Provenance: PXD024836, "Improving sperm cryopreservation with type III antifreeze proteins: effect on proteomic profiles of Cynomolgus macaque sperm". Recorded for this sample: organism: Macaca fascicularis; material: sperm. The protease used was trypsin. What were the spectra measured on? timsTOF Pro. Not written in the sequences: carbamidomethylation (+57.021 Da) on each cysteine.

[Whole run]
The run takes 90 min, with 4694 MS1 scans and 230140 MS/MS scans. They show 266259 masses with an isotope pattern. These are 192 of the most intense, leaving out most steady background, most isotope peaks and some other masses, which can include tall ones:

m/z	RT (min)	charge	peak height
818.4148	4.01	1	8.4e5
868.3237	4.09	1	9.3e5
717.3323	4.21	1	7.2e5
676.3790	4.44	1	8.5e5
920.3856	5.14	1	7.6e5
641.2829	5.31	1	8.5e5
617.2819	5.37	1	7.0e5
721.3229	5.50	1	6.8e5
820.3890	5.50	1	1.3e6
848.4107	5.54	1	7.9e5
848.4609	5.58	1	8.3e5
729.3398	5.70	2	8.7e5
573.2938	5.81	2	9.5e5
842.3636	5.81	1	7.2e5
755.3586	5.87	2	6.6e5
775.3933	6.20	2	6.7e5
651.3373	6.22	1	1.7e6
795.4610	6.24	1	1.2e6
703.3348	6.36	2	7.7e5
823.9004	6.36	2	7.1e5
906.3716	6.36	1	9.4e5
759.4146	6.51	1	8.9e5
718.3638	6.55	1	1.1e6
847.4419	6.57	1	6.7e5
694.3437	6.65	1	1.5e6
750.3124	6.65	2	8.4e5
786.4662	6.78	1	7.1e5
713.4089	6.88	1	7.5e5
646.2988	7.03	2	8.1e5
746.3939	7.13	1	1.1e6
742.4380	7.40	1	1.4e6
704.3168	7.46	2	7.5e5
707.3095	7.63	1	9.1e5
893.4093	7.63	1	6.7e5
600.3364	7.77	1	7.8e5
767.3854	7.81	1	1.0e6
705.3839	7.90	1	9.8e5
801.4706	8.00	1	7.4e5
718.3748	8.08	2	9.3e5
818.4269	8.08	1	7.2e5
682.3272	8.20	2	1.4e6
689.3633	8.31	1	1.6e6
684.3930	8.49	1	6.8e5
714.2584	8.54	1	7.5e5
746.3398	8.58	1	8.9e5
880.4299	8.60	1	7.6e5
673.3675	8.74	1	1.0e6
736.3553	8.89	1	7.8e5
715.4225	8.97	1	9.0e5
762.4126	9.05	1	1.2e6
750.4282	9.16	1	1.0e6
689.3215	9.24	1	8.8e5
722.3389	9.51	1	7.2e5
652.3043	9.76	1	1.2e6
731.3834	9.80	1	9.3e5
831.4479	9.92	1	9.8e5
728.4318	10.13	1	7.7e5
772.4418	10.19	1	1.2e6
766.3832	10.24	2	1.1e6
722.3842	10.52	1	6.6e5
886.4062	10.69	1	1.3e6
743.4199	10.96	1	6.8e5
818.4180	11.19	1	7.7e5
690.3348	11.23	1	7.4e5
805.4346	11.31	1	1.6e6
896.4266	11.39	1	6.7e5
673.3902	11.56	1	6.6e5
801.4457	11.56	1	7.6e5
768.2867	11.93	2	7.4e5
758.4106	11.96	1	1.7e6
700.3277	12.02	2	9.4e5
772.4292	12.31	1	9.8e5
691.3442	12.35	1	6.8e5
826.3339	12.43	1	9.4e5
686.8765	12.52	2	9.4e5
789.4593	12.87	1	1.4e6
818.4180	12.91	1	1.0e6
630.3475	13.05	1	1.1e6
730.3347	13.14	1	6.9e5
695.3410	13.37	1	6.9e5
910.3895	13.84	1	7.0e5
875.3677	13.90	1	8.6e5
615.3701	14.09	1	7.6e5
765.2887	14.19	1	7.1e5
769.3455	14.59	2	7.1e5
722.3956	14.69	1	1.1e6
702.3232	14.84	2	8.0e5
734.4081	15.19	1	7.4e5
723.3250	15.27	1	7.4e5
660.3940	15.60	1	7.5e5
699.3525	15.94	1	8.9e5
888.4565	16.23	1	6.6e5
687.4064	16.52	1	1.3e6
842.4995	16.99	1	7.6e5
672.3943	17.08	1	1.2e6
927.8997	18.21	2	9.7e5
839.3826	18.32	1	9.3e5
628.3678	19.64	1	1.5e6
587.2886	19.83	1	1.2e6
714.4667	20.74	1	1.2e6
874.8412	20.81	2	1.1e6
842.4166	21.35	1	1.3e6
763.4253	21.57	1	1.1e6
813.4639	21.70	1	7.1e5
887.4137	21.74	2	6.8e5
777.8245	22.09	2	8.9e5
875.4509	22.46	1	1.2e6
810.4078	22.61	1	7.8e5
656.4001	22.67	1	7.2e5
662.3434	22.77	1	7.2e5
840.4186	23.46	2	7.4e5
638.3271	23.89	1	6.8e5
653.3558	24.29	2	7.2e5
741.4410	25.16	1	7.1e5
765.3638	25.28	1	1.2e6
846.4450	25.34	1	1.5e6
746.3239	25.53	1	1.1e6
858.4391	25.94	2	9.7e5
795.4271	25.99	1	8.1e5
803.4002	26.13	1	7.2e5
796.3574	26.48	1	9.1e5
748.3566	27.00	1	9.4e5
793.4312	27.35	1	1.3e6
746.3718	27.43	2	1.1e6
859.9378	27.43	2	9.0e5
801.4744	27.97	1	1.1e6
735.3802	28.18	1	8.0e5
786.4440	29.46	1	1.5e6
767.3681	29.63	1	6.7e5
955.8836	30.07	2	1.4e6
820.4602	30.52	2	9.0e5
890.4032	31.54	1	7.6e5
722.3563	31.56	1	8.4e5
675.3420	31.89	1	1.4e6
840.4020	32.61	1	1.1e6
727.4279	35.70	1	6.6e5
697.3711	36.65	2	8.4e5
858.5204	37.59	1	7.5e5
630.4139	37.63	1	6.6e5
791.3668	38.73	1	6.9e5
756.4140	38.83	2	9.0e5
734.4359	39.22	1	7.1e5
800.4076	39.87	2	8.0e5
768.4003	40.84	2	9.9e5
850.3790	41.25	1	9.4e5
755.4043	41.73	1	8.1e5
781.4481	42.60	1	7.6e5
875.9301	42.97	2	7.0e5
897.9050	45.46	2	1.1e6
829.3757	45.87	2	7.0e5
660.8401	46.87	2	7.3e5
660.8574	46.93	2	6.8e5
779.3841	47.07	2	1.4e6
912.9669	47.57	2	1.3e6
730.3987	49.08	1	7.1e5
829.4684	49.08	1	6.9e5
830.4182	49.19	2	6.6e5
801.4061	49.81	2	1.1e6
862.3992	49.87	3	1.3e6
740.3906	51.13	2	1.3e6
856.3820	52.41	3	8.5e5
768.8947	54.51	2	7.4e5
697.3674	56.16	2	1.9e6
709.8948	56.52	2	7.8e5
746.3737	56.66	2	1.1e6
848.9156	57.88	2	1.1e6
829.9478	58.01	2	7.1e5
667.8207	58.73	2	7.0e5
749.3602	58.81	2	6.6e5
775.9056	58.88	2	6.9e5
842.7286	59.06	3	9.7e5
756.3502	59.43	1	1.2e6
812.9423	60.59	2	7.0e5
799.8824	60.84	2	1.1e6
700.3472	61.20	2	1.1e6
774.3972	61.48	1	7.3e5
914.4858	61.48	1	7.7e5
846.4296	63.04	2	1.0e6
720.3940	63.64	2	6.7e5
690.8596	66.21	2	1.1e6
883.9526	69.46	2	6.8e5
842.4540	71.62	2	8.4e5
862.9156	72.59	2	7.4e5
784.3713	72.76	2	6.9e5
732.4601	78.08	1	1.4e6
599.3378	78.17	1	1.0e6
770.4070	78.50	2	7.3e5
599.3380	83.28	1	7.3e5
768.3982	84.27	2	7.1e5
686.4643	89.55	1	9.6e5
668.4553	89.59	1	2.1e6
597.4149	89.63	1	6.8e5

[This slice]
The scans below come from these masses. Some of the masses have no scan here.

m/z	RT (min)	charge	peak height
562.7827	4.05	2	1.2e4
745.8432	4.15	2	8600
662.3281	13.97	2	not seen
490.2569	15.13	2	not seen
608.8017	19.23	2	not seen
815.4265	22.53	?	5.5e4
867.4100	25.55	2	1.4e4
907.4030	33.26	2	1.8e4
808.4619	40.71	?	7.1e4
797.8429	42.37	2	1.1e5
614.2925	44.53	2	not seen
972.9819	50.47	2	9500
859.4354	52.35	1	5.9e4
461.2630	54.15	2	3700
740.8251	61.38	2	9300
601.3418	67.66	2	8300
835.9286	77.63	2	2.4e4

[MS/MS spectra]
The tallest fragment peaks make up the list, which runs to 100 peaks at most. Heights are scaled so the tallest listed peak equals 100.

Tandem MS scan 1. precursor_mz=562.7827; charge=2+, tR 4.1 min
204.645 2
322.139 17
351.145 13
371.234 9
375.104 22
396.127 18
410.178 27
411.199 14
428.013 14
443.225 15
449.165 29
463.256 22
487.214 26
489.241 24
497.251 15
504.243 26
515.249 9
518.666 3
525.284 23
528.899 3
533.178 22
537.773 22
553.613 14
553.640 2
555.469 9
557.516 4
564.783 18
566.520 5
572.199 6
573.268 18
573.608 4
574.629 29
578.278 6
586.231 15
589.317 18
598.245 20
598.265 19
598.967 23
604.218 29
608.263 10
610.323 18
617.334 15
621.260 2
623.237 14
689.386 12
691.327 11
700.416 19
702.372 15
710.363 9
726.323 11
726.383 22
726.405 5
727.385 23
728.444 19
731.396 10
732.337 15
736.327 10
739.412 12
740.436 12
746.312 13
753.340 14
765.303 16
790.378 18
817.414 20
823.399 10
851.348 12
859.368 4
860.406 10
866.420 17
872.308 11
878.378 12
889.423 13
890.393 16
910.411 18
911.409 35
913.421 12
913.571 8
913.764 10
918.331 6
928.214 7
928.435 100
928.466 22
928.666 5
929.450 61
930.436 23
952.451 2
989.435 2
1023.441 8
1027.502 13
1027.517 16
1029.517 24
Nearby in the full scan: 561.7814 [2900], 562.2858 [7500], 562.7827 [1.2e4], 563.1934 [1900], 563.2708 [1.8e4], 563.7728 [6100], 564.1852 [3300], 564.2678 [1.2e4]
Shortlist:
1. PVSDHEATLR (low, 55%)
Peak labels: 371.234 -> y3-H2O+, 410.178 -> b8-H2O++, 726.383 -> y6+, 736.327 -> b7+, 823.399 -> y7-H2O+, 911.409 -> y8-NH3+, 928.435 -> y8+, 1027.517 -> y9+

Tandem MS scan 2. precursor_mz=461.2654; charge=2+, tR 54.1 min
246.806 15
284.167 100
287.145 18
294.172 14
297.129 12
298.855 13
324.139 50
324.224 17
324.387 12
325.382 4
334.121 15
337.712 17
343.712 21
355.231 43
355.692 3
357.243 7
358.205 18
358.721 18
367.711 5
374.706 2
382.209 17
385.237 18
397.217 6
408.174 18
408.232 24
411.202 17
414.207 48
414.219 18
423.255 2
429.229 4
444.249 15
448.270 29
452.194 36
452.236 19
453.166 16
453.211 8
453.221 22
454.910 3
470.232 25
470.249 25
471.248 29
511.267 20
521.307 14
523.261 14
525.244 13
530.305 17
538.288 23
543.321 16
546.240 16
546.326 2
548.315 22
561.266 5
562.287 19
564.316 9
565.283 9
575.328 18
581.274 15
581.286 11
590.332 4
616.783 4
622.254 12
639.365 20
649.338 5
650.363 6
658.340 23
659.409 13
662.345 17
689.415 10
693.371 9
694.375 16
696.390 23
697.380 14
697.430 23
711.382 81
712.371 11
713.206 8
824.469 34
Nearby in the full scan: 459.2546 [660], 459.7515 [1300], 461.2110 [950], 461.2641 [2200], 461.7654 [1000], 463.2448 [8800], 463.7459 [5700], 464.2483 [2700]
Shortlist:
1. PILQWHK (high, 95%)
Peak labels: 284.167 -> y2+, 324.224 -> b3+, 355.231 -> internal ILQ, 452.236 -> y3-H2O+, 453.221 -> y3-NH3+, 470.249 -> y3+, 565.283 -> internal LQWH, 581.286 -> y4-NH3+, 711.382 -> y5+, 824.469 -> y6+

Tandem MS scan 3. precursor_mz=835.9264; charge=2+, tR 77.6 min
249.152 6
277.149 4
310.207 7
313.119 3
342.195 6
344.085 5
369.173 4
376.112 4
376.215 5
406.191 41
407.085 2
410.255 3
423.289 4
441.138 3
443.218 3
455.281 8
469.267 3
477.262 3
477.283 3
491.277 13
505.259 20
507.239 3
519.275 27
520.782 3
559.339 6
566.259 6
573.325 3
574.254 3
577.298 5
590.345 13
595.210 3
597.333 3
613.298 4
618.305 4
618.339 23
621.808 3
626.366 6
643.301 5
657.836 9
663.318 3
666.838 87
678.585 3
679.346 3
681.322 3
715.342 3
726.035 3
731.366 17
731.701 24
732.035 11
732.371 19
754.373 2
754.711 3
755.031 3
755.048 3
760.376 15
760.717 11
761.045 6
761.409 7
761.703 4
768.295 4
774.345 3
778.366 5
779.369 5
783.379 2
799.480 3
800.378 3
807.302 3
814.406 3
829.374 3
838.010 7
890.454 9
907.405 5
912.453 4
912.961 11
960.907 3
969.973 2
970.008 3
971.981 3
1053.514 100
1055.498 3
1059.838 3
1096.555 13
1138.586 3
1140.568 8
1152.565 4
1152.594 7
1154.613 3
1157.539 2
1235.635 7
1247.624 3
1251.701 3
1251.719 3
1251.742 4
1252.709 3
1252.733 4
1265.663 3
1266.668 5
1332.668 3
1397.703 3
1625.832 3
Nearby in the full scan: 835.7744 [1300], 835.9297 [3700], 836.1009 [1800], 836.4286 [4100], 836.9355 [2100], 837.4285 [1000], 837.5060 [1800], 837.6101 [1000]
Shortlist:
1. IYELVPSFDFLAEK (high, 90%)
Peak labels: 277.149 -> b2+, 310.207 -> internal LVP, 406.191 -> b3+, 491.277 -> a4+, 505.259 -> internal YELV, 519.275 -> b4+, 590.345 -> a5+, 618.339 -> b5+, 1053.514 -> y9+, 1152.565 -> y10+, 1265.663 -> y11+, 1266.668 -> y11+ isotope

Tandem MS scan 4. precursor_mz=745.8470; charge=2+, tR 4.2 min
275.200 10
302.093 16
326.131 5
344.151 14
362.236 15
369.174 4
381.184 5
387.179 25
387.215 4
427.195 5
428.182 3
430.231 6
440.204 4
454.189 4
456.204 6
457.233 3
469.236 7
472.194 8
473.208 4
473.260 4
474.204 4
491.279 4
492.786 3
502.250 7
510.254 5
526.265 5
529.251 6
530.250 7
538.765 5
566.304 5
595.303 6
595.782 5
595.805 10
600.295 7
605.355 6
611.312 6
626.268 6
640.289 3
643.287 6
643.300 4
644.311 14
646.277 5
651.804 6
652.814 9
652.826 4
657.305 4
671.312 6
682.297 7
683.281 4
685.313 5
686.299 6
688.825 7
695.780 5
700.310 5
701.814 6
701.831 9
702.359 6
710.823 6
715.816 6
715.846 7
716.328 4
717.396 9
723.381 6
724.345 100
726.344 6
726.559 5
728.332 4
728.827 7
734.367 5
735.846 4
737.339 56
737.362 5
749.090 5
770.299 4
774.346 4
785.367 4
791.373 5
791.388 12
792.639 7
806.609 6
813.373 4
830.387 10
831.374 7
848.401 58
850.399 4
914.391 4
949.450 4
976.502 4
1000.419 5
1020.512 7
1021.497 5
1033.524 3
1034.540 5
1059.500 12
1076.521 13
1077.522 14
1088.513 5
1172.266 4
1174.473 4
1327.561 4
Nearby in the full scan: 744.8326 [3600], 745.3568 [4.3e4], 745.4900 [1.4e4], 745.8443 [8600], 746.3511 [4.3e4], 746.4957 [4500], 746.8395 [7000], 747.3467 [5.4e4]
Shortlist:
1. ADDLGK[Carbamyl]GGNEESKK (high, 90%)
Peak labels: 275.200 -> y2+, 302.093 -> b3+, 362.236 -> y3+, 427.195 -> b9-H2O++, 454.189 -> b5-H2O+, 457.233 -> internal DLGK[Carbamyl], 472.194 -> b5+, 473.260 -> y4-H2O+, 491.279 -> y4+, 510.254 -> y9++, 530.250 -> y10-NH3++, 538.765 -> y10++, 595.303 -> y11++, 626.268 -> b6-NH3+, 643.300 -> b6+, 644.311 -> y12-NH3++, 652.826 -> y12++, 682.297 -> b7-H2O+, 683.281 -> b7-NH3+, 700.310 -> b7+, 701.831 -> y13-NH3++, 734.367 -> y6+, 737.339 -> prec-NH3++, 774.346 -> y7-NH3+, 791.388 -> y7+, 830.387 -> y8-H2O+, 831.374 -> y8-NH3+, 848.401 -> y8+, 1000.419 -> b10+, 1059.500 -> y10-NH3+, 1076.521 -> y10+, 1077.522 -> y10+ isotope, 1327.561 -> b13-NH3+

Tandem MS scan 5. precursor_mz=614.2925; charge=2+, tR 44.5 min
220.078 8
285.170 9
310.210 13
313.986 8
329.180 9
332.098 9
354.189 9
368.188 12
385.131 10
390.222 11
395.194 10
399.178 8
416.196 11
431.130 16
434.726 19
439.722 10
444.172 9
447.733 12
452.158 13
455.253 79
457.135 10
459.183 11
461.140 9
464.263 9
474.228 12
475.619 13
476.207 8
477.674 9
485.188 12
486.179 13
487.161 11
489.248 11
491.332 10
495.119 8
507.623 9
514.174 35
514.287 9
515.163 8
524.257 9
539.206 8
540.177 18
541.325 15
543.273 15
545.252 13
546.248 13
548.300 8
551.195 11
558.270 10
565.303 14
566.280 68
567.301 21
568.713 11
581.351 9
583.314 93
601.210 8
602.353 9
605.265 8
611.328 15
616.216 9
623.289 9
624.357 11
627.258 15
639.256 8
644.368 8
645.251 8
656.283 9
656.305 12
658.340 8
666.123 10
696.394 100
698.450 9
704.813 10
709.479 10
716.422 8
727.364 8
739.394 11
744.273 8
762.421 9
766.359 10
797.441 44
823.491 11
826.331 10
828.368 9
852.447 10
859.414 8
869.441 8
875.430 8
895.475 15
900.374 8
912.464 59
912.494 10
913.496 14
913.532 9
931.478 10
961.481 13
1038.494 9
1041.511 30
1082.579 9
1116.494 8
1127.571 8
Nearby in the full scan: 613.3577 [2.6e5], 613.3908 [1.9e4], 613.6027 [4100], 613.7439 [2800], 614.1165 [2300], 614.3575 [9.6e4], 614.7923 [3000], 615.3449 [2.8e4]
Shortlist:
1. DAEDTLQSLVH (very high, 99%)
Peak labels: 329.180 -> internal LQS, 390.222 -> y7-H2O++, 431.130 -> b4+, 447.733 -> y8-H2O++, 455.253 -> y4+, 514.174 -> b5-H2O+, 565.303 -> y5-H2O+, 566.280 -> y5-NH3+, 583.314 -> y5+, 627.258 -> b6-H2O+, 696.394 -> y6+, 797.441 -> y7+, 912.464 -> y8+, 1041.511 -> y9+

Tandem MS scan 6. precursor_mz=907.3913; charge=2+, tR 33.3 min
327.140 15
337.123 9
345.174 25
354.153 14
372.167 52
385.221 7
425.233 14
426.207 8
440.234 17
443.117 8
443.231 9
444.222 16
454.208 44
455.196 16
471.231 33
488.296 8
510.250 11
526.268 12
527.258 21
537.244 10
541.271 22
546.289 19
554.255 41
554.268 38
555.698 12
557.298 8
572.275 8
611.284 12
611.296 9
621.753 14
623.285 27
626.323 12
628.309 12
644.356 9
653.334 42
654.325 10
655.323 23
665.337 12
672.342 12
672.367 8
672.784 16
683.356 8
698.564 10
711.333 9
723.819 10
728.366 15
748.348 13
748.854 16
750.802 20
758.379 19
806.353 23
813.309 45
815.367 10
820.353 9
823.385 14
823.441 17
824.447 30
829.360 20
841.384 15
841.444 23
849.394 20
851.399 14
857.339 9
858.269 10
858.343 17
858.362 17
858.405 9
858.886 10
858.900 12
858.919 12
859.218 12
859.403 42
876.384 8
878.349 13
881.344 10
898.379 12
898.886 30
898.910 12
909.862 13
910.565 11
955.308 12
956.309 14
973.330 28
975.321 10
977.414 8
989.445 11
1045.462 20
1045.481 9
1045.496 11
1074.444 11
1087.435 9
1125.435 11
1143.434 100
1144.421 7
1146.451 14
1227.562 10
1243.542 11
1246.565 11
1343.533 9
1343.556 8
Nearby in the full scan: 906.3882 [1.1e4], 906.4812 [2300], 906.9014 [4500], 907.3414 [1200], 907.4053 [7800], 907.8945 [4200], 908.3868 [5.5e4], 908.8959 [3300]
Shortlist:
1. ANWVTVGICSSSS[Phospho]THK (low, 55%)
2. ANWVTVGICSSS[Phospho]STHK (very low, 25%)
3. ANWVTVGICSS[Phospho]SSTHK (very low, 5%)
4. ANWVTVGICSSSST[Phospho]HK (very low, 5%)
Same sequence; the site is what is uncertain.
Peak labels, taking the likeliest candidate: 354.153 -> b3-H2O+, 372.167 -> b3+, 385.221 -> y3+, 443.117 -> internal SSS[Phospho]T, 454.208 -> b4-NH3+, 471.231 -> b4+, 541.271 -> y5-H3PO4+, 554.268 -> b5-H2O+, 572.275 -> b5+, 621.753 -> y11++, 623.285 -> y12-H3PO4++, 628.309 -> y6-H3PO4+, 653.334 -> b6-H2O+, 654.325 -> b6-NH3+, 711.333 -> b7-NH3+, 728.366 -> b7+, 806.353 -> y14-NH3++, 813.309 -> y7+, 823.441 -> b8-H2O+, 841.444 -> b8+, 858.405 -> prec-H3PO4++, 858.900 -> prec-H3PO4++ isotope, 898.379 -> prec-H2O++, 898.886 -> prec-NH3++, 955.308 -> y8-H2O+, 956.309 -> y8-NH3+, 973.330 -> y8+, 1045.481 -> y10-H3PO4+, 1125.435 -> y10-H2O+, 1143.434 -> y10+, 1343.556 -> y12+

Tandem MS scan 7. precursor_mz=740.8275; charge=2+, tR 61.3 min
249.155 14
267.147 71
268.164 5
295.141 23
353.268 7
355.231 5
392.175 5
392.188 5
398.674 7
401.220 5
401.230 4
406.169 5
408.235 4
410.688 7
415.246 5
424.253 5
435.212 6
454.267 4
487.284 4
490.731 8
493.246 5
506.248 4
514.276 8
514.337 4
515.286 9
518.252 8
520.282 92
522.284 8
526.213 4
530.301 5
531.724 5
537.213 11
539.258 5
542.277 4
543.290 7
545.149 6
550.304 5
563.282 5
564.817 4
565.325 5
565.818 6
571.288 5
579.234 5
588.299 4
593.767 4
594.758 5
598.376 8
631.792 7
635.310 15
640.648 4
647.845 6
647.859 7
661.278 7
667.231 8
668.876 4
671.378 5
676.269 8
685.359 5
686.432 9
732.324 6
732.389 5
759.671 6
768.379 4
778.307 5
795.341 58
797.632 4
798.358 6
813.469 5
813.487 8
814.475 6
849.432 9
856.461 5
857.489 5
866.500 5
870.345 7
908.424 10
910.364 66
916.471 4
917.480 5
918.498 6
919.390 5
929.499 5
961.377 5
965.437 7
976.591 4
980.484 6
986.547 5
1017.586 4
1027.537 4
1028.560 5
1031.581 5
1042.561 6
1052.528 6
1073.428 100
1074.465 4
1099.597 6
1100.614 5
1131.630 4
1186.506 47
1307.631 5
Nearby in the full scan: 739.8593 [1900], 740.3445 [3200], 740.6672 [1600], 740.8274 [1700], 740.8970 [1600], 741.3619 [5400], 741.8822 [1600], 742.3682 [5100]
Shortlist:
1. FFIYDCDPFTR (very high, 99%)
Peak labels: 267.147 -> a2+, 295.141 -> b2+, 408.235 -> b3+, 520.282 -> y4+, 537.213 -> y8++, 543.290 -> a4+, 571.288 -> b4+, 593.767 -> y9++, 635.310 -> y5+, 732.324 -> prec-NH3++, 778.307 -> y6-NH3+, 795.341 -> y6+, 910.364 -> y7+, 961.377 -> b7+, 1073.428 -> y8+, 1186.506 -> y9+

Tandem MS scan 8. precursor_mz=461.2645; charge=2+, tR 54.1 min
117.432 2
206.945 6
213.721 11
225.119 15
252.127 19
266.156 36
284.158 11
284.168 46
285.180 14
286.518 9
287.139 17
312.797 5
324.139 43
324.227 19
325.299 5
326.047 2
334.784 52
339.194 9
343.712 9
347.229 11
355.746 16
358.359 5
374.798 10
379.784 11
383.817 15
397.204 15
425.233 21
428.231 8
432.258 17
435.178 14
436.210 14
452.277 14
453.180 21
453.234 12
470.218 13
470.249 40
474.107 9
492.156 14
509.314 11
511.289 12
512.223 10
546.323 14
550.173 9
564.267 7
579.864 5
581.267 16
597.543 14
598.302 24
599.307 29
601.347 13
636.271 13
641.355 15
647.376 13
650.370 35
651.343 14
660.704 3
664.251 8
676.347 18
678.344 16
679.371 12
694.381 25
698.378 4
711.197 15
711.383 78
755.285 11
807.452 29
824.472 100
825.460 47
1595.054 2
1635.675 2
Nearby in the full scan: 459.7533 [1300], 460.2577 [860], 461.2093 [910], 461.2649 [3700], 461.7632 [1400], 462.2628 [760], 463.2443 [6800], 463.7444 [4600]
The same precursor as scan 2 and at about the same time. The peaks in common include that scan's b3+, y2+, y3+, y5+ and y6+.
Shortlist:
1. PILQWHK (very high, 98%)
Peak labels: 284.168 -> y2+, 324.227 -> b3+, 452.277 -> b4+, 470.249 -> y3+, 581.267 -> y4-NH3+, 598.302 -> y4+, 711.383 -> y5+, 807.452 -> y6-NH3+, 824.472 -> y6+

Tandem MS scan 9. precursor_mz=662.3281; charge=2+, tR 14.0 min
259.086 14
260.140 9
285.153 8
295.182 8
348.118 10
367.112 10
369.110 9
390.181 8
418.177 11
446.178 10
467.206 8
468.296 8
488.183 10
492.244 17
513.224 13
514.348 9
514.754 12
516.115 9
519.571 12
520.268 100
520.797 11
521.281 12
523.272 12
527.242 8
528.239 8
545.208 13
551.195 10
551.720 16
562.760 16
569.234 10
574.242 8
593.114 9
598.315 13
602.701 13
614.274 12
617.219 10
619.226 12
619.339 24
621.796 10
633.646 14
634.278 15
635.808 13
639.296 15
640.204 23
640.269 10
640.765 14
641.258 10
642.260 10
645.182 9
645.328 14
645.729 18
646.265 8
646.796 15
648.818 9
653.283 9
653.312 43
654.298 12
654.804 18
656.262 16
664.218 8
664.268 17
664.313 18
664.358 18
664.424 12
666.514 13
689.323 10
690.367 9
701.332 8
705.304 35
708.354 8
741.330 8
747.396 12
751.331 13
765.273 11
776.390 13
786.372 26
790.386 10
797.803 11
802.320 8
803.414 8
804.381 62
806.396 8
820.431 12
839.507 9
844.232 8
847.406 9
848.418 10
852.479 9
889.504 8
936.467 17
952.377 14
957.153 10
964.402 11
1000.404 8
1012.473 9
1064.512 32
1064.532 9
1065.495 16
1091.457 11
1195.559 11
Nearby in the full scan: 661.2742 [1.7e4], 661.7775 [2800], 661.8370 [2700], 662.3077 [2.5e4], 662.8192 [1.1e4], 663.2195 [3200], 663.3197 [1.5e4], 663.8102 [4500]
Shortlist:
1. KMESTGAVPEFK (very high, 99%)
Peak labels: 260.140 -> b2+, 348.118 -> internal MES, 520.268 -> y4+, 619.339 -> y5+, 634.278 -> b6+, 653.312 -> prec-H2O++, 690.367 -> y6+, 705.304 -> b7+, 747.396 -> y7+, 776.390 -> a8+, 786.372 -> b8-H2O+, 804.381 -> b8+, 1012.473 -> b10-H2O+, 1064.532 -> y10+, 1195.559 -> y11+

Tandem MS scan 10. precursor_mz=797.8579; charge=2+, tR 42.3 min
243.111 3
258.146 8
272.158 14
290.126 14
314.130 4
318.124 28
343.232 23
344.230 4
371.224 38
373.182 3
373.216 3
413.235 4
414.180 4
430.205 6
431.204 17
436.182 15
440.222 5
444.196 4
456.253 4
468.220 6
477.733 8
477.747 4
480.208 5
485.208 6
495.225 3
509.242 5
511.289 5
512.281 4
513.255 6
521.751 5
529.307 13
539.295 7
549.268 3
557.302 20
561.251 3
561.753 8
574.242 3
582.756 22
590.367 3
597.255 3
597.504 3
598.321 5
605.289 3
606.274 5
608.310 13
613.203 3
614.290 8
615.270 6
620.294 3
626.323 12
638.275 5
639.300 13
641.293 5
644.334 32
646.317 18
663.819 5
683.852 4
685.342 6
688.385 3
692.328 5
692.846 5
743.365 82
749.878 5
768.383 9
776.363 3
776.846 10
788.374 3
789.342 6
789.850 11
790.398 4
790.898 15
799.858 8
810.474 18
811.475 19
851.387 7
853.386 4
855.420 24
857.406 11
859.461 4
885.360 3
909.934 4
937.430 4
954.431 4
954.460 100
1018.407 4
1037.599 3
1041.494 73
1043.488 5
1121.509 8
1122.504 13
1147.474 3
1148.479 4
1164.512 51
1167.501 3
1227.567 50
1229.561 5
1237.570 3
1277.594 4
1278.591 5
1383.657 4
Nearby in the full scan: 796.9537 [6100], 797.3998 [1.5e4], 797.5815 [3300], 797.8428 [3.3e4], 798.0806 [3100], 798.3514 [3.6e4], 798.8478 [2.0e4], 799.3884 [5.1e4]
Shortlist:
1. WMIPSEAKESMDK[Carbamyl] (very low, 30%)
Peak labels: 290.126 -> a2+, 318.124 -> b2+, 431.204 -> b3+, 436.182 -> y3+, 574.242 -> y10-NH3++, 582.756 -> y10++, 639.300 -> y11++, 789.342 -> prec-NH3++, 789.850 -> prec-NH3++ isotope, 851.387 -> y7+, 1147.474 -> y10-NH3+, 1148.479 -> y10-NH3+ isotope, 1164.512 -> y10+, 1277.594 -> y11+, 1278.591 -> y11+ isotope

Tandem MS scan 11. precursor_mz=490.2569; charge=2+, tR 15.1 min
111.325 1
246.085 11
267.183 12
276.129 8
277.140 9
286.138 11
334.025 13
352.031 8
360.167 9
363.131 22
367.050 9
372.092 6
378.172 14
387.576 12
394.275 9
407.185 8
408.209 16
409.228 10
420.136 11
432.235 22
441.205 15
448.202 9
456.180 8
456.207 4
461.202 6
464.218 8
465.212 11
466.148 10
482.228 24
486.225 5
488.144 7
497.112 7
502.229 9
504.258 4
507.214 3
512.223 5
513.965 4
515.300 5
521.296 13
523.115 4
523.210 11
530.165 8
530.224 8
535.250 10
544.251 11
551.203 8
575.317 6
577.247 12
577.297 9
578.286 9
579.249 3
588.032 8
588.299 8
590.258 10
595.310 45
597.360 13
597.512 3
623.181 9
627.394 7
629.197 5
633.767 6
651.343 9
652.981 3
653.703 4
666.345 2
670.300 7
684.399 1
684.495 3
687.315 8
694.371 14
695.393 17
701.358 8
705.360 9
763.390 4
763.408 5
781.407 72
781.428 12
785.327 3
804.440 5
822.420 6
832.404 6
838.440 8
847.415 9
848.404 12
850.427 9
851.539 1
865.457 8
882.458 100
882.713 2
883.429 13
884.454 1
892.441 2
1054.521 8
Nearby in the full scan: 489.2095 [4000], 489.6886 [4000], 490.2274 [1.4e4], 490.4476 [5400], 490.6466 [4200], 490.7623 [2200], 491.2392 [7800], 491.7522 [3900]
Shortlist:
1. PTSVISGYR (very high, 99%)
Peak labels: 286.138 -> b3+, 378.172 -> y3-NH3+, 464.218 -> y4-H2O+, 465.212 -> y4-NH3+, 482.228 -> y4+, 577.297 -> y5-H2O+, 578.286 -> y5-NH3+, 595.310 -> y5+, 694.371 -> y6+, 763.408 -> y7-H2O+, 781.428 -> y7+, 865.457 -> y8-NH3+, 882.458 -> y8+

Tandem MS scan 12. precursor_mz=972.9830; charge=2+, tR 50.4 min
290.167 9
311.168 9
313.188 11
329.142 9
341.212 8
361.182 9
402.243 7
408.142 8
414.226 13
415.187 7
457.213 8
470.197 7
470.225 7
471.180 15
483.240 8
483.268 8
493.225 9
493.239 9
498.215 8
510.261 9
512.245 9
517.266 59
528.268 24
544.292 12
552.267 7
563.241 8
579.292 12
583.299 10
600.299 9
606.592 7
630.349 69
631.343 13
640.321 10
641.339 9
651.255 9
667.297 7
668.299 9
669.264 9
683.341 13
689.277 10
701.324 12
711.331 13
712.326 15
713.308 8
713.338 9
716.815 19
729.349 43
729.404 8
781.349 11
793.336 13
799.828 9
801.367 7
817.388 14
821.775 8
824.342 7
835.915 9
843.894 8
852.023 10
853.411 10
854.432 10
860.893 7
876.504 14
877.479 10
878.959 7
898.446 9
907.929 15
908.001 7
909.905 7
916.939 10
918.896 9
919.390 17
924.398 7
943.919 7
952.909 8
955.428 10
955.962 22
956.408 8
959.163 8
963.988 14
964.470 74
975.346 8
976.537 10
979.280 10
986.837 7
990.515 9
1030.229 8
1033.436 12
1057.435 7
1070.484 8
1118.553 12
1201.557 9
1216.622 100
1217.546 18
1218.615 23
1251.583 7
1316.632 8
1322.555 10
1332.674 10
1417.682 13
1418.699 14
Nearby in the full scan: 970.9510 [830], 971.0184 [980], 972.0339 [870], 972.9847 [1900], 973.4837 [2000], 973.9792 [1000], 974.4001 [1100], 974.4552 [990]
Shortlist:
1. LQATNSNPENFVLDINR (high, 90%)
Peak labels: 313.188 -> b3+, 361.182 -> internal NFV, 402.243 -> y3+, 414.226 -> b4+, 415.187 -> internal QATN, 510.261 -> b5-H2O+, 517.266 -> y4+, 528.268 -> b5+, 600.299 -> y10-NH3++, 630.349 -> y5+, 711.331 -> b7-H2O+, 712.326 -> b7-NH3+, 729.349 -> b7+, 843.894 -> y15-NH3++, 876.504 -> y7+, 907.929 -> y16-NH3++, 955.428 -> b9+, 963.988 -> prec-H2O++, 964.470 -> prec-NH3++, 990.515 -> y8+, 1216.622 -> y10+, 1417.682 -> y12+

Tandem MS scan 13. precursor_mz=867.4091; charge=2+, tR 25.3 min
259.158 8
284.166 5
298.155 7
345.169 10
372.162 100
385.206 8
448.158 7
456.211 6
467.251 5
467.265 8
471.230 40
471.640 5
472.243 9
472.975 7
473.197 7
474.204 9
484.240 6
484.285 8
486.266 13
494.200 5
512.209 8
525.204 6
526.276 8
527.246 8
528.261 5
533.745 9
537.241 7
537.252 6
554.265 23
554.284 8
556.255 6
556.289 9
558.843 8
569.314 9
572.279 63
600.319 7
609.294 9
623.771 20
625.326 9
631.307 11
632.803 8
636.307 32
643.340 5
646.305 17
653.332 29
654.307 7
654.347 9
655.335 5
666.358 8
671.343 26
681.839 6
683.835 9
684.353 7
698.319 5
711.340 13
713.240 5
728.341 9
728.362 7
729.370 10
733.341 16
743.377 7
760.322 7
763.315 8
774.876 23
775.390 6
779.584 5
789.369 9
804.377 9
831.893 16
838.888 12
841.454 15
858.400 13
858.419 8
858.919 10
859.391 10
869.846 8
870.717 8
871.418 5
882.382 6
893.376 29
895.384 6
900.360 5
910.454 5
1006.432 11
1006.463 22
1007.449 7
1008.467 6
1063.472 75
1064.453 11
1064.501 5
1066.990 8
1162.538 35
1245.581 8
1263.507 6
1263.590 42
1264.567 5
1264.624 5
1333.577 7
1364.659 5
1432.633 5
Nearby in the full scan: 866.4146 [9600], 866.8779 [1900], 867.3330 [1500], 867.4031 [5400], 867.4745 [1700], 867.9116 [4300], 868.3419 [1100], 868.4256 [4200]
Shortlist:
1. ANWVTVGICSSSSTHK (very high, 99%)
Peak labels: 284.166 -> y2+, 372.162 -> b3+, 471.230 -> b4+, 472.243 -> y4+, 486.266 -> internal WVTV, 554.265 -> b5-H2O+, 572.279 -> b5+, 646.305 -> y6+, 653.332 -> b6-H2O+, 654.307 -> b6-NH3+, 671.343 -> b6+, 681.839 -> y13++, 711.340 -> b7-NH3+, 728.362 -> b7+, 733.341 -> y7+, 774.876 -> y14++, 831.893 -> y15++, 841.454 -> b8+, 858.419 -> prec-H2O++, 858.919 -> prec-H2O++ isotope, 893.376 -> y8+, 1006.463 -> y9+, 1063.472 -> y10+, 1162.538 -> y11+, 1245.581 -> y12-H2O+, 1263.590 -> y12+, 1432.633 -> b14-H2O+

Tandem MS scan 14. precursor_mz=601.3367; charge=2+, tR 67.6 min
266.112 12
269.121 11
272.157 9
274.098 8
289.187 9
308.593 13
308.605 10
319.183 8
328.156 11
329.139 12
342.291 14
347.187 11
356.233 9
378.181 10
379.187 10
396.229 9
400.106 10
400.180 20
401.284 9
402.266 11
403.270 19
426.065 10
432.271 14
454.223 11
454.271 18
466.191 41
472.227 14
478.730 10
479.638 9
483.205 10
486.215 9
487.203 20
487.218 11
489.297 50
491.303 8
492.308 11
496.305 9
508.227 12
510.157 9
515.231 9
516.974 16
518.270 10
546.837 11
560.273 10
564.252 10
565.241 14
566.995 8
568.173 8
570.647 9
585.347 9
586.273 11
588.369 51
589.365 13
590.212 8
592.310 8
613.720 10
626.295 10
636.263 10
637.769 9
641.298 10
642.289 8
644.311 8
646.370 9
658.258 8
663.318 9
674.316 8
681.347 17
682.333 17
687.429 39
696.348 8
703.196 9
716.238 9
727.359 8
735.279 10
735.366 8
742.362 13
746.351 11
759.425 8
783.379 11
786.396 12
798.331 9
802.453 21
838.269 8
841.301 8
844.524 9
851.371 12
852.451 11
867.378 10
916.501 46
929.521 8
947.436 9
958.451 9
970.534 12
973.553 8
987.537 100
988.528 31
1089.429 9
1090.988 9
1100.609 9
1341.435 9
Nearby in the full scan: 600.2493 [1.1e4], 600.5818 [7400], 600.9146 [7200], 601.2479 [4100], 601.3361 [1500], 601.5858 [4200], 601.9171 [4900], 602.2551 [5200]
Shortlist:
1. TIANDVVSLAAK (very high, 99%)
Peak labels: 272.157 -> y3-NH3+, 289.187 -> y3+, 329.139 -> internal NDV, 400.180 -> internal ANDV, 402.266 -> y4+, 489.297 -> y5+, 515.231 -> b5+, 588.369 -> y6+, 687.429 -> y7+, 696.348 -> b7-NH3+, 783.379 -> b8-NH3+, 802.453 -> y8+, 916.501 -> y9+, 987.537 -> y10+, 1100.609 -> y11+

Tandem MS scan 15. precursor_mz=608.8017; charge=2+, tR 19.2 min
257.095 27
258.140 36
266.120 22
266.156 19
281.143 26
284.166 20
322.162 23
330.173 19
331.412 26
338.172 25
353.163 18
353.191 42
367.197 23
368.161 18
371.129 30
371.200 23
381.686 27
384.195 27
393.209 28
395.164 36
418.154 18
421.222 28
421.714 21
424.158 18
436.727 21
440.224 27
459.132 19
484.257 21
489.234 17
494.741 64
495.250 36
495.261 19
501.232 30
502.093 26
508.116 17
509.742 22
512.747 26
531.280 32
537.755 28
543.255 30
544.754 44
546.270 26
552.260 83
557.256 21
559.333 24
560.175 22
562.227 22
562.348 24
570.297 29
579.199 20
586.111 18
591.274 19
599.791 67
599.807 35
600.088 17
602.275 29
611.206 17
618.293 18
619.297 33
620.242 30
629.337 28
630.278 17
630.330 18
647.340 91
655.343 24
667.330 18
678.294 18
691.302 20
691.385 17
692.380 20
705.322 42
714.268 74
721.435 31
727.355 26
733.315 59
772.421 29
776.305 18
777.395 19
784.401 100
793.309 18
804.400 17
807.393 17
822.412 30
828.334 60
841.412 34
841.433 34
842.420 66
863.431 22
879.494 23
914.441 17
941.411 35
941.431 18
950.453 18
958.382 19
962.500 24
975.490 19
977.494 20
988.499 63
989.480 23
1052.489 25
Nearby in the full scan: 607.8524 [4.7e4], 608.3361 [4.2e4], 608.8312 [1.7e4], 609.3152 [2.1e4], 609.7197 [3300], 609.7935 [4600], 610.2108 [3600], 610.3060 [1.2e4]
Shortlist:
1. LDFGHYISHK (very high, 99%)
Peak labels: 266.156 -> y2-H2O+, 284.166 -> y2+, 353.191 -> y3-H2O+, 371.200 -> y3+, 384.195 -> y6-NH3++, 421.222 -> y7++, 494.741 -> y8++, 543.255 -> y9-H2O++, 552.260 -> y9++, 599.807 -> prec-H2O++, 629.337 -> y5-H2O+, 630.330 -> y5-NH3+, 647.340 -> y5+, 733.315 -> b6+, 784.401 -> y6+, 841.433 -> y7+, 988.499 -> y8+, 1052.489 -> b9-H2O+

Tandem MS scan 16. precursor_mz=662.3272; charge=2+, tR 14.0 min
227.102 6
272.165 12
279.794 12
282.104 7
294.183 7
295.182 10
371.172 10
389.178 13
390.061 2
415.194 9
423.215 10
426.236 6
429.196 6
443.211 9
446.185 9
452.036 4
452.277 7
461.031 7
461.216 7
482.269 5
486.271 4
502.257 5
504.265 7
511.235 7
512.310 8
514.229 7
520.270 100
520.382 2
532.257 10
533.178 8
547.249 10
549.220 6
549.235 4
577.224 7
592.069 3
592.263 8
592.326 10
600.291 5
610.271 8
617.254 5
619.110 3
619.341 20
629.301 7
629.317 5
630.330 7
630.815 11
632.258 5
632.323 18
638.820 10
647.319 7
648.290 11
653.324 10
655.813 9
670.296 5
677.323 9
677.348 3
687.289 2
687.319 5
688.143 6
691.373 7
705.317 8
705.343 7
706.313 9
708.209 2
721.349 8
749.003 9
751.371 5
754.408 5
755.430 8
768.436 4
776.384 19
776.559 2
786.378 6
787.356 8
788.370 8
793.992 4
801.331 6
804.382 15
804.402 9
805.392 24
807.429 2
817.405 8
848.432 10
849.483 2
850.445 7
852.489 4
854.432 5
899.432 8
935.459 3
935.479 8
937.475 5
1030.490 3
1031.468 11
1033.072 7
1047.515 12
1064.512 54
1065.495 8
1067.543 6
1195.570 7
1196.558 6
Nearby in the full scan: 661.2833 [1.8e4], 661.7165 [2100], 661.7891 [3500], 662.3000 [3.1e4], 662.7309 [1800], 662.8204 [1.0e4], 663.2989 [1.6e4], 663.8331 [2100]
Same precursor as scan 9 and at about the same time. Recurring here: scan 9's b7+, y4+, y5+, y10+ and y11+.
Shortlist:
1. KMESTGAVPEFK (very high, 99%)
Peak labels: 294.183 -> y2+, 371.172 -> b3-H2O+, 389.178 -> b3+, 423.215 -> y3+, 502.257 -> y4-H2O+, 520.270 -> y4+, 617.254 -> b6-NH3+, 619.341 -> y5+, 653.324 -> prec-H2O++, 677.323 -> a7+, 687.319 -> b7-H2O+, 705.317 -> b7+, 786.378 -> b8-H2O+, 787.356 -> b8-NH3+, 804.402 -> b8+, 848.432 -> y8+, 935.479 -> y9+, 1030.490 -> b10+, 1047.515 -> y10-NH3+, 1064.512 -> y10+, 1195.570 -> y11+

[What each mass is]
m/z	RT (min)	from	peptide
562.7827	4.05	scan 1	PVSDHEATLR (uncertain)
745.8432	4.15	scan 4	ADDLGK[Carbamyl]GGNEESKK
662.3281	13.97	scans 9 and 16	KMESTGAVPEFK
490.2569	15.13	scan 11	PTSVISGYR
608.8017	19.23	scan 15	LDFGHYISHK
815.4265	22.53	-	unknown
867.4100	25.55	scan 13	ANWVTVGICSSSSTHK
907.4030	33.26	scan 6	ANWVTVGICSSSS[Phospho]THK (site uncertain)
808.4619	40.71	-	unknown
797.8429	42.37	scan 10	WMIPSEAKESMDK[Carbamyl] (only a guess)
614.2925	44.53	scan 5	DAEDTLQSLVH
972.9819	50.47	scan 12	LQATNSNPENFVLDINR
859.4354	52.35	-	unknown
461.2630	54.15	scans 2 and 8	PILQWHK
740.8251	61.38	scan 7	FFIYDCDPFTR
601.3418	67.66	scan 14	TIANDVVSLAAK
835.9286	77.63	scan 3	IYELVPSFDFLAEK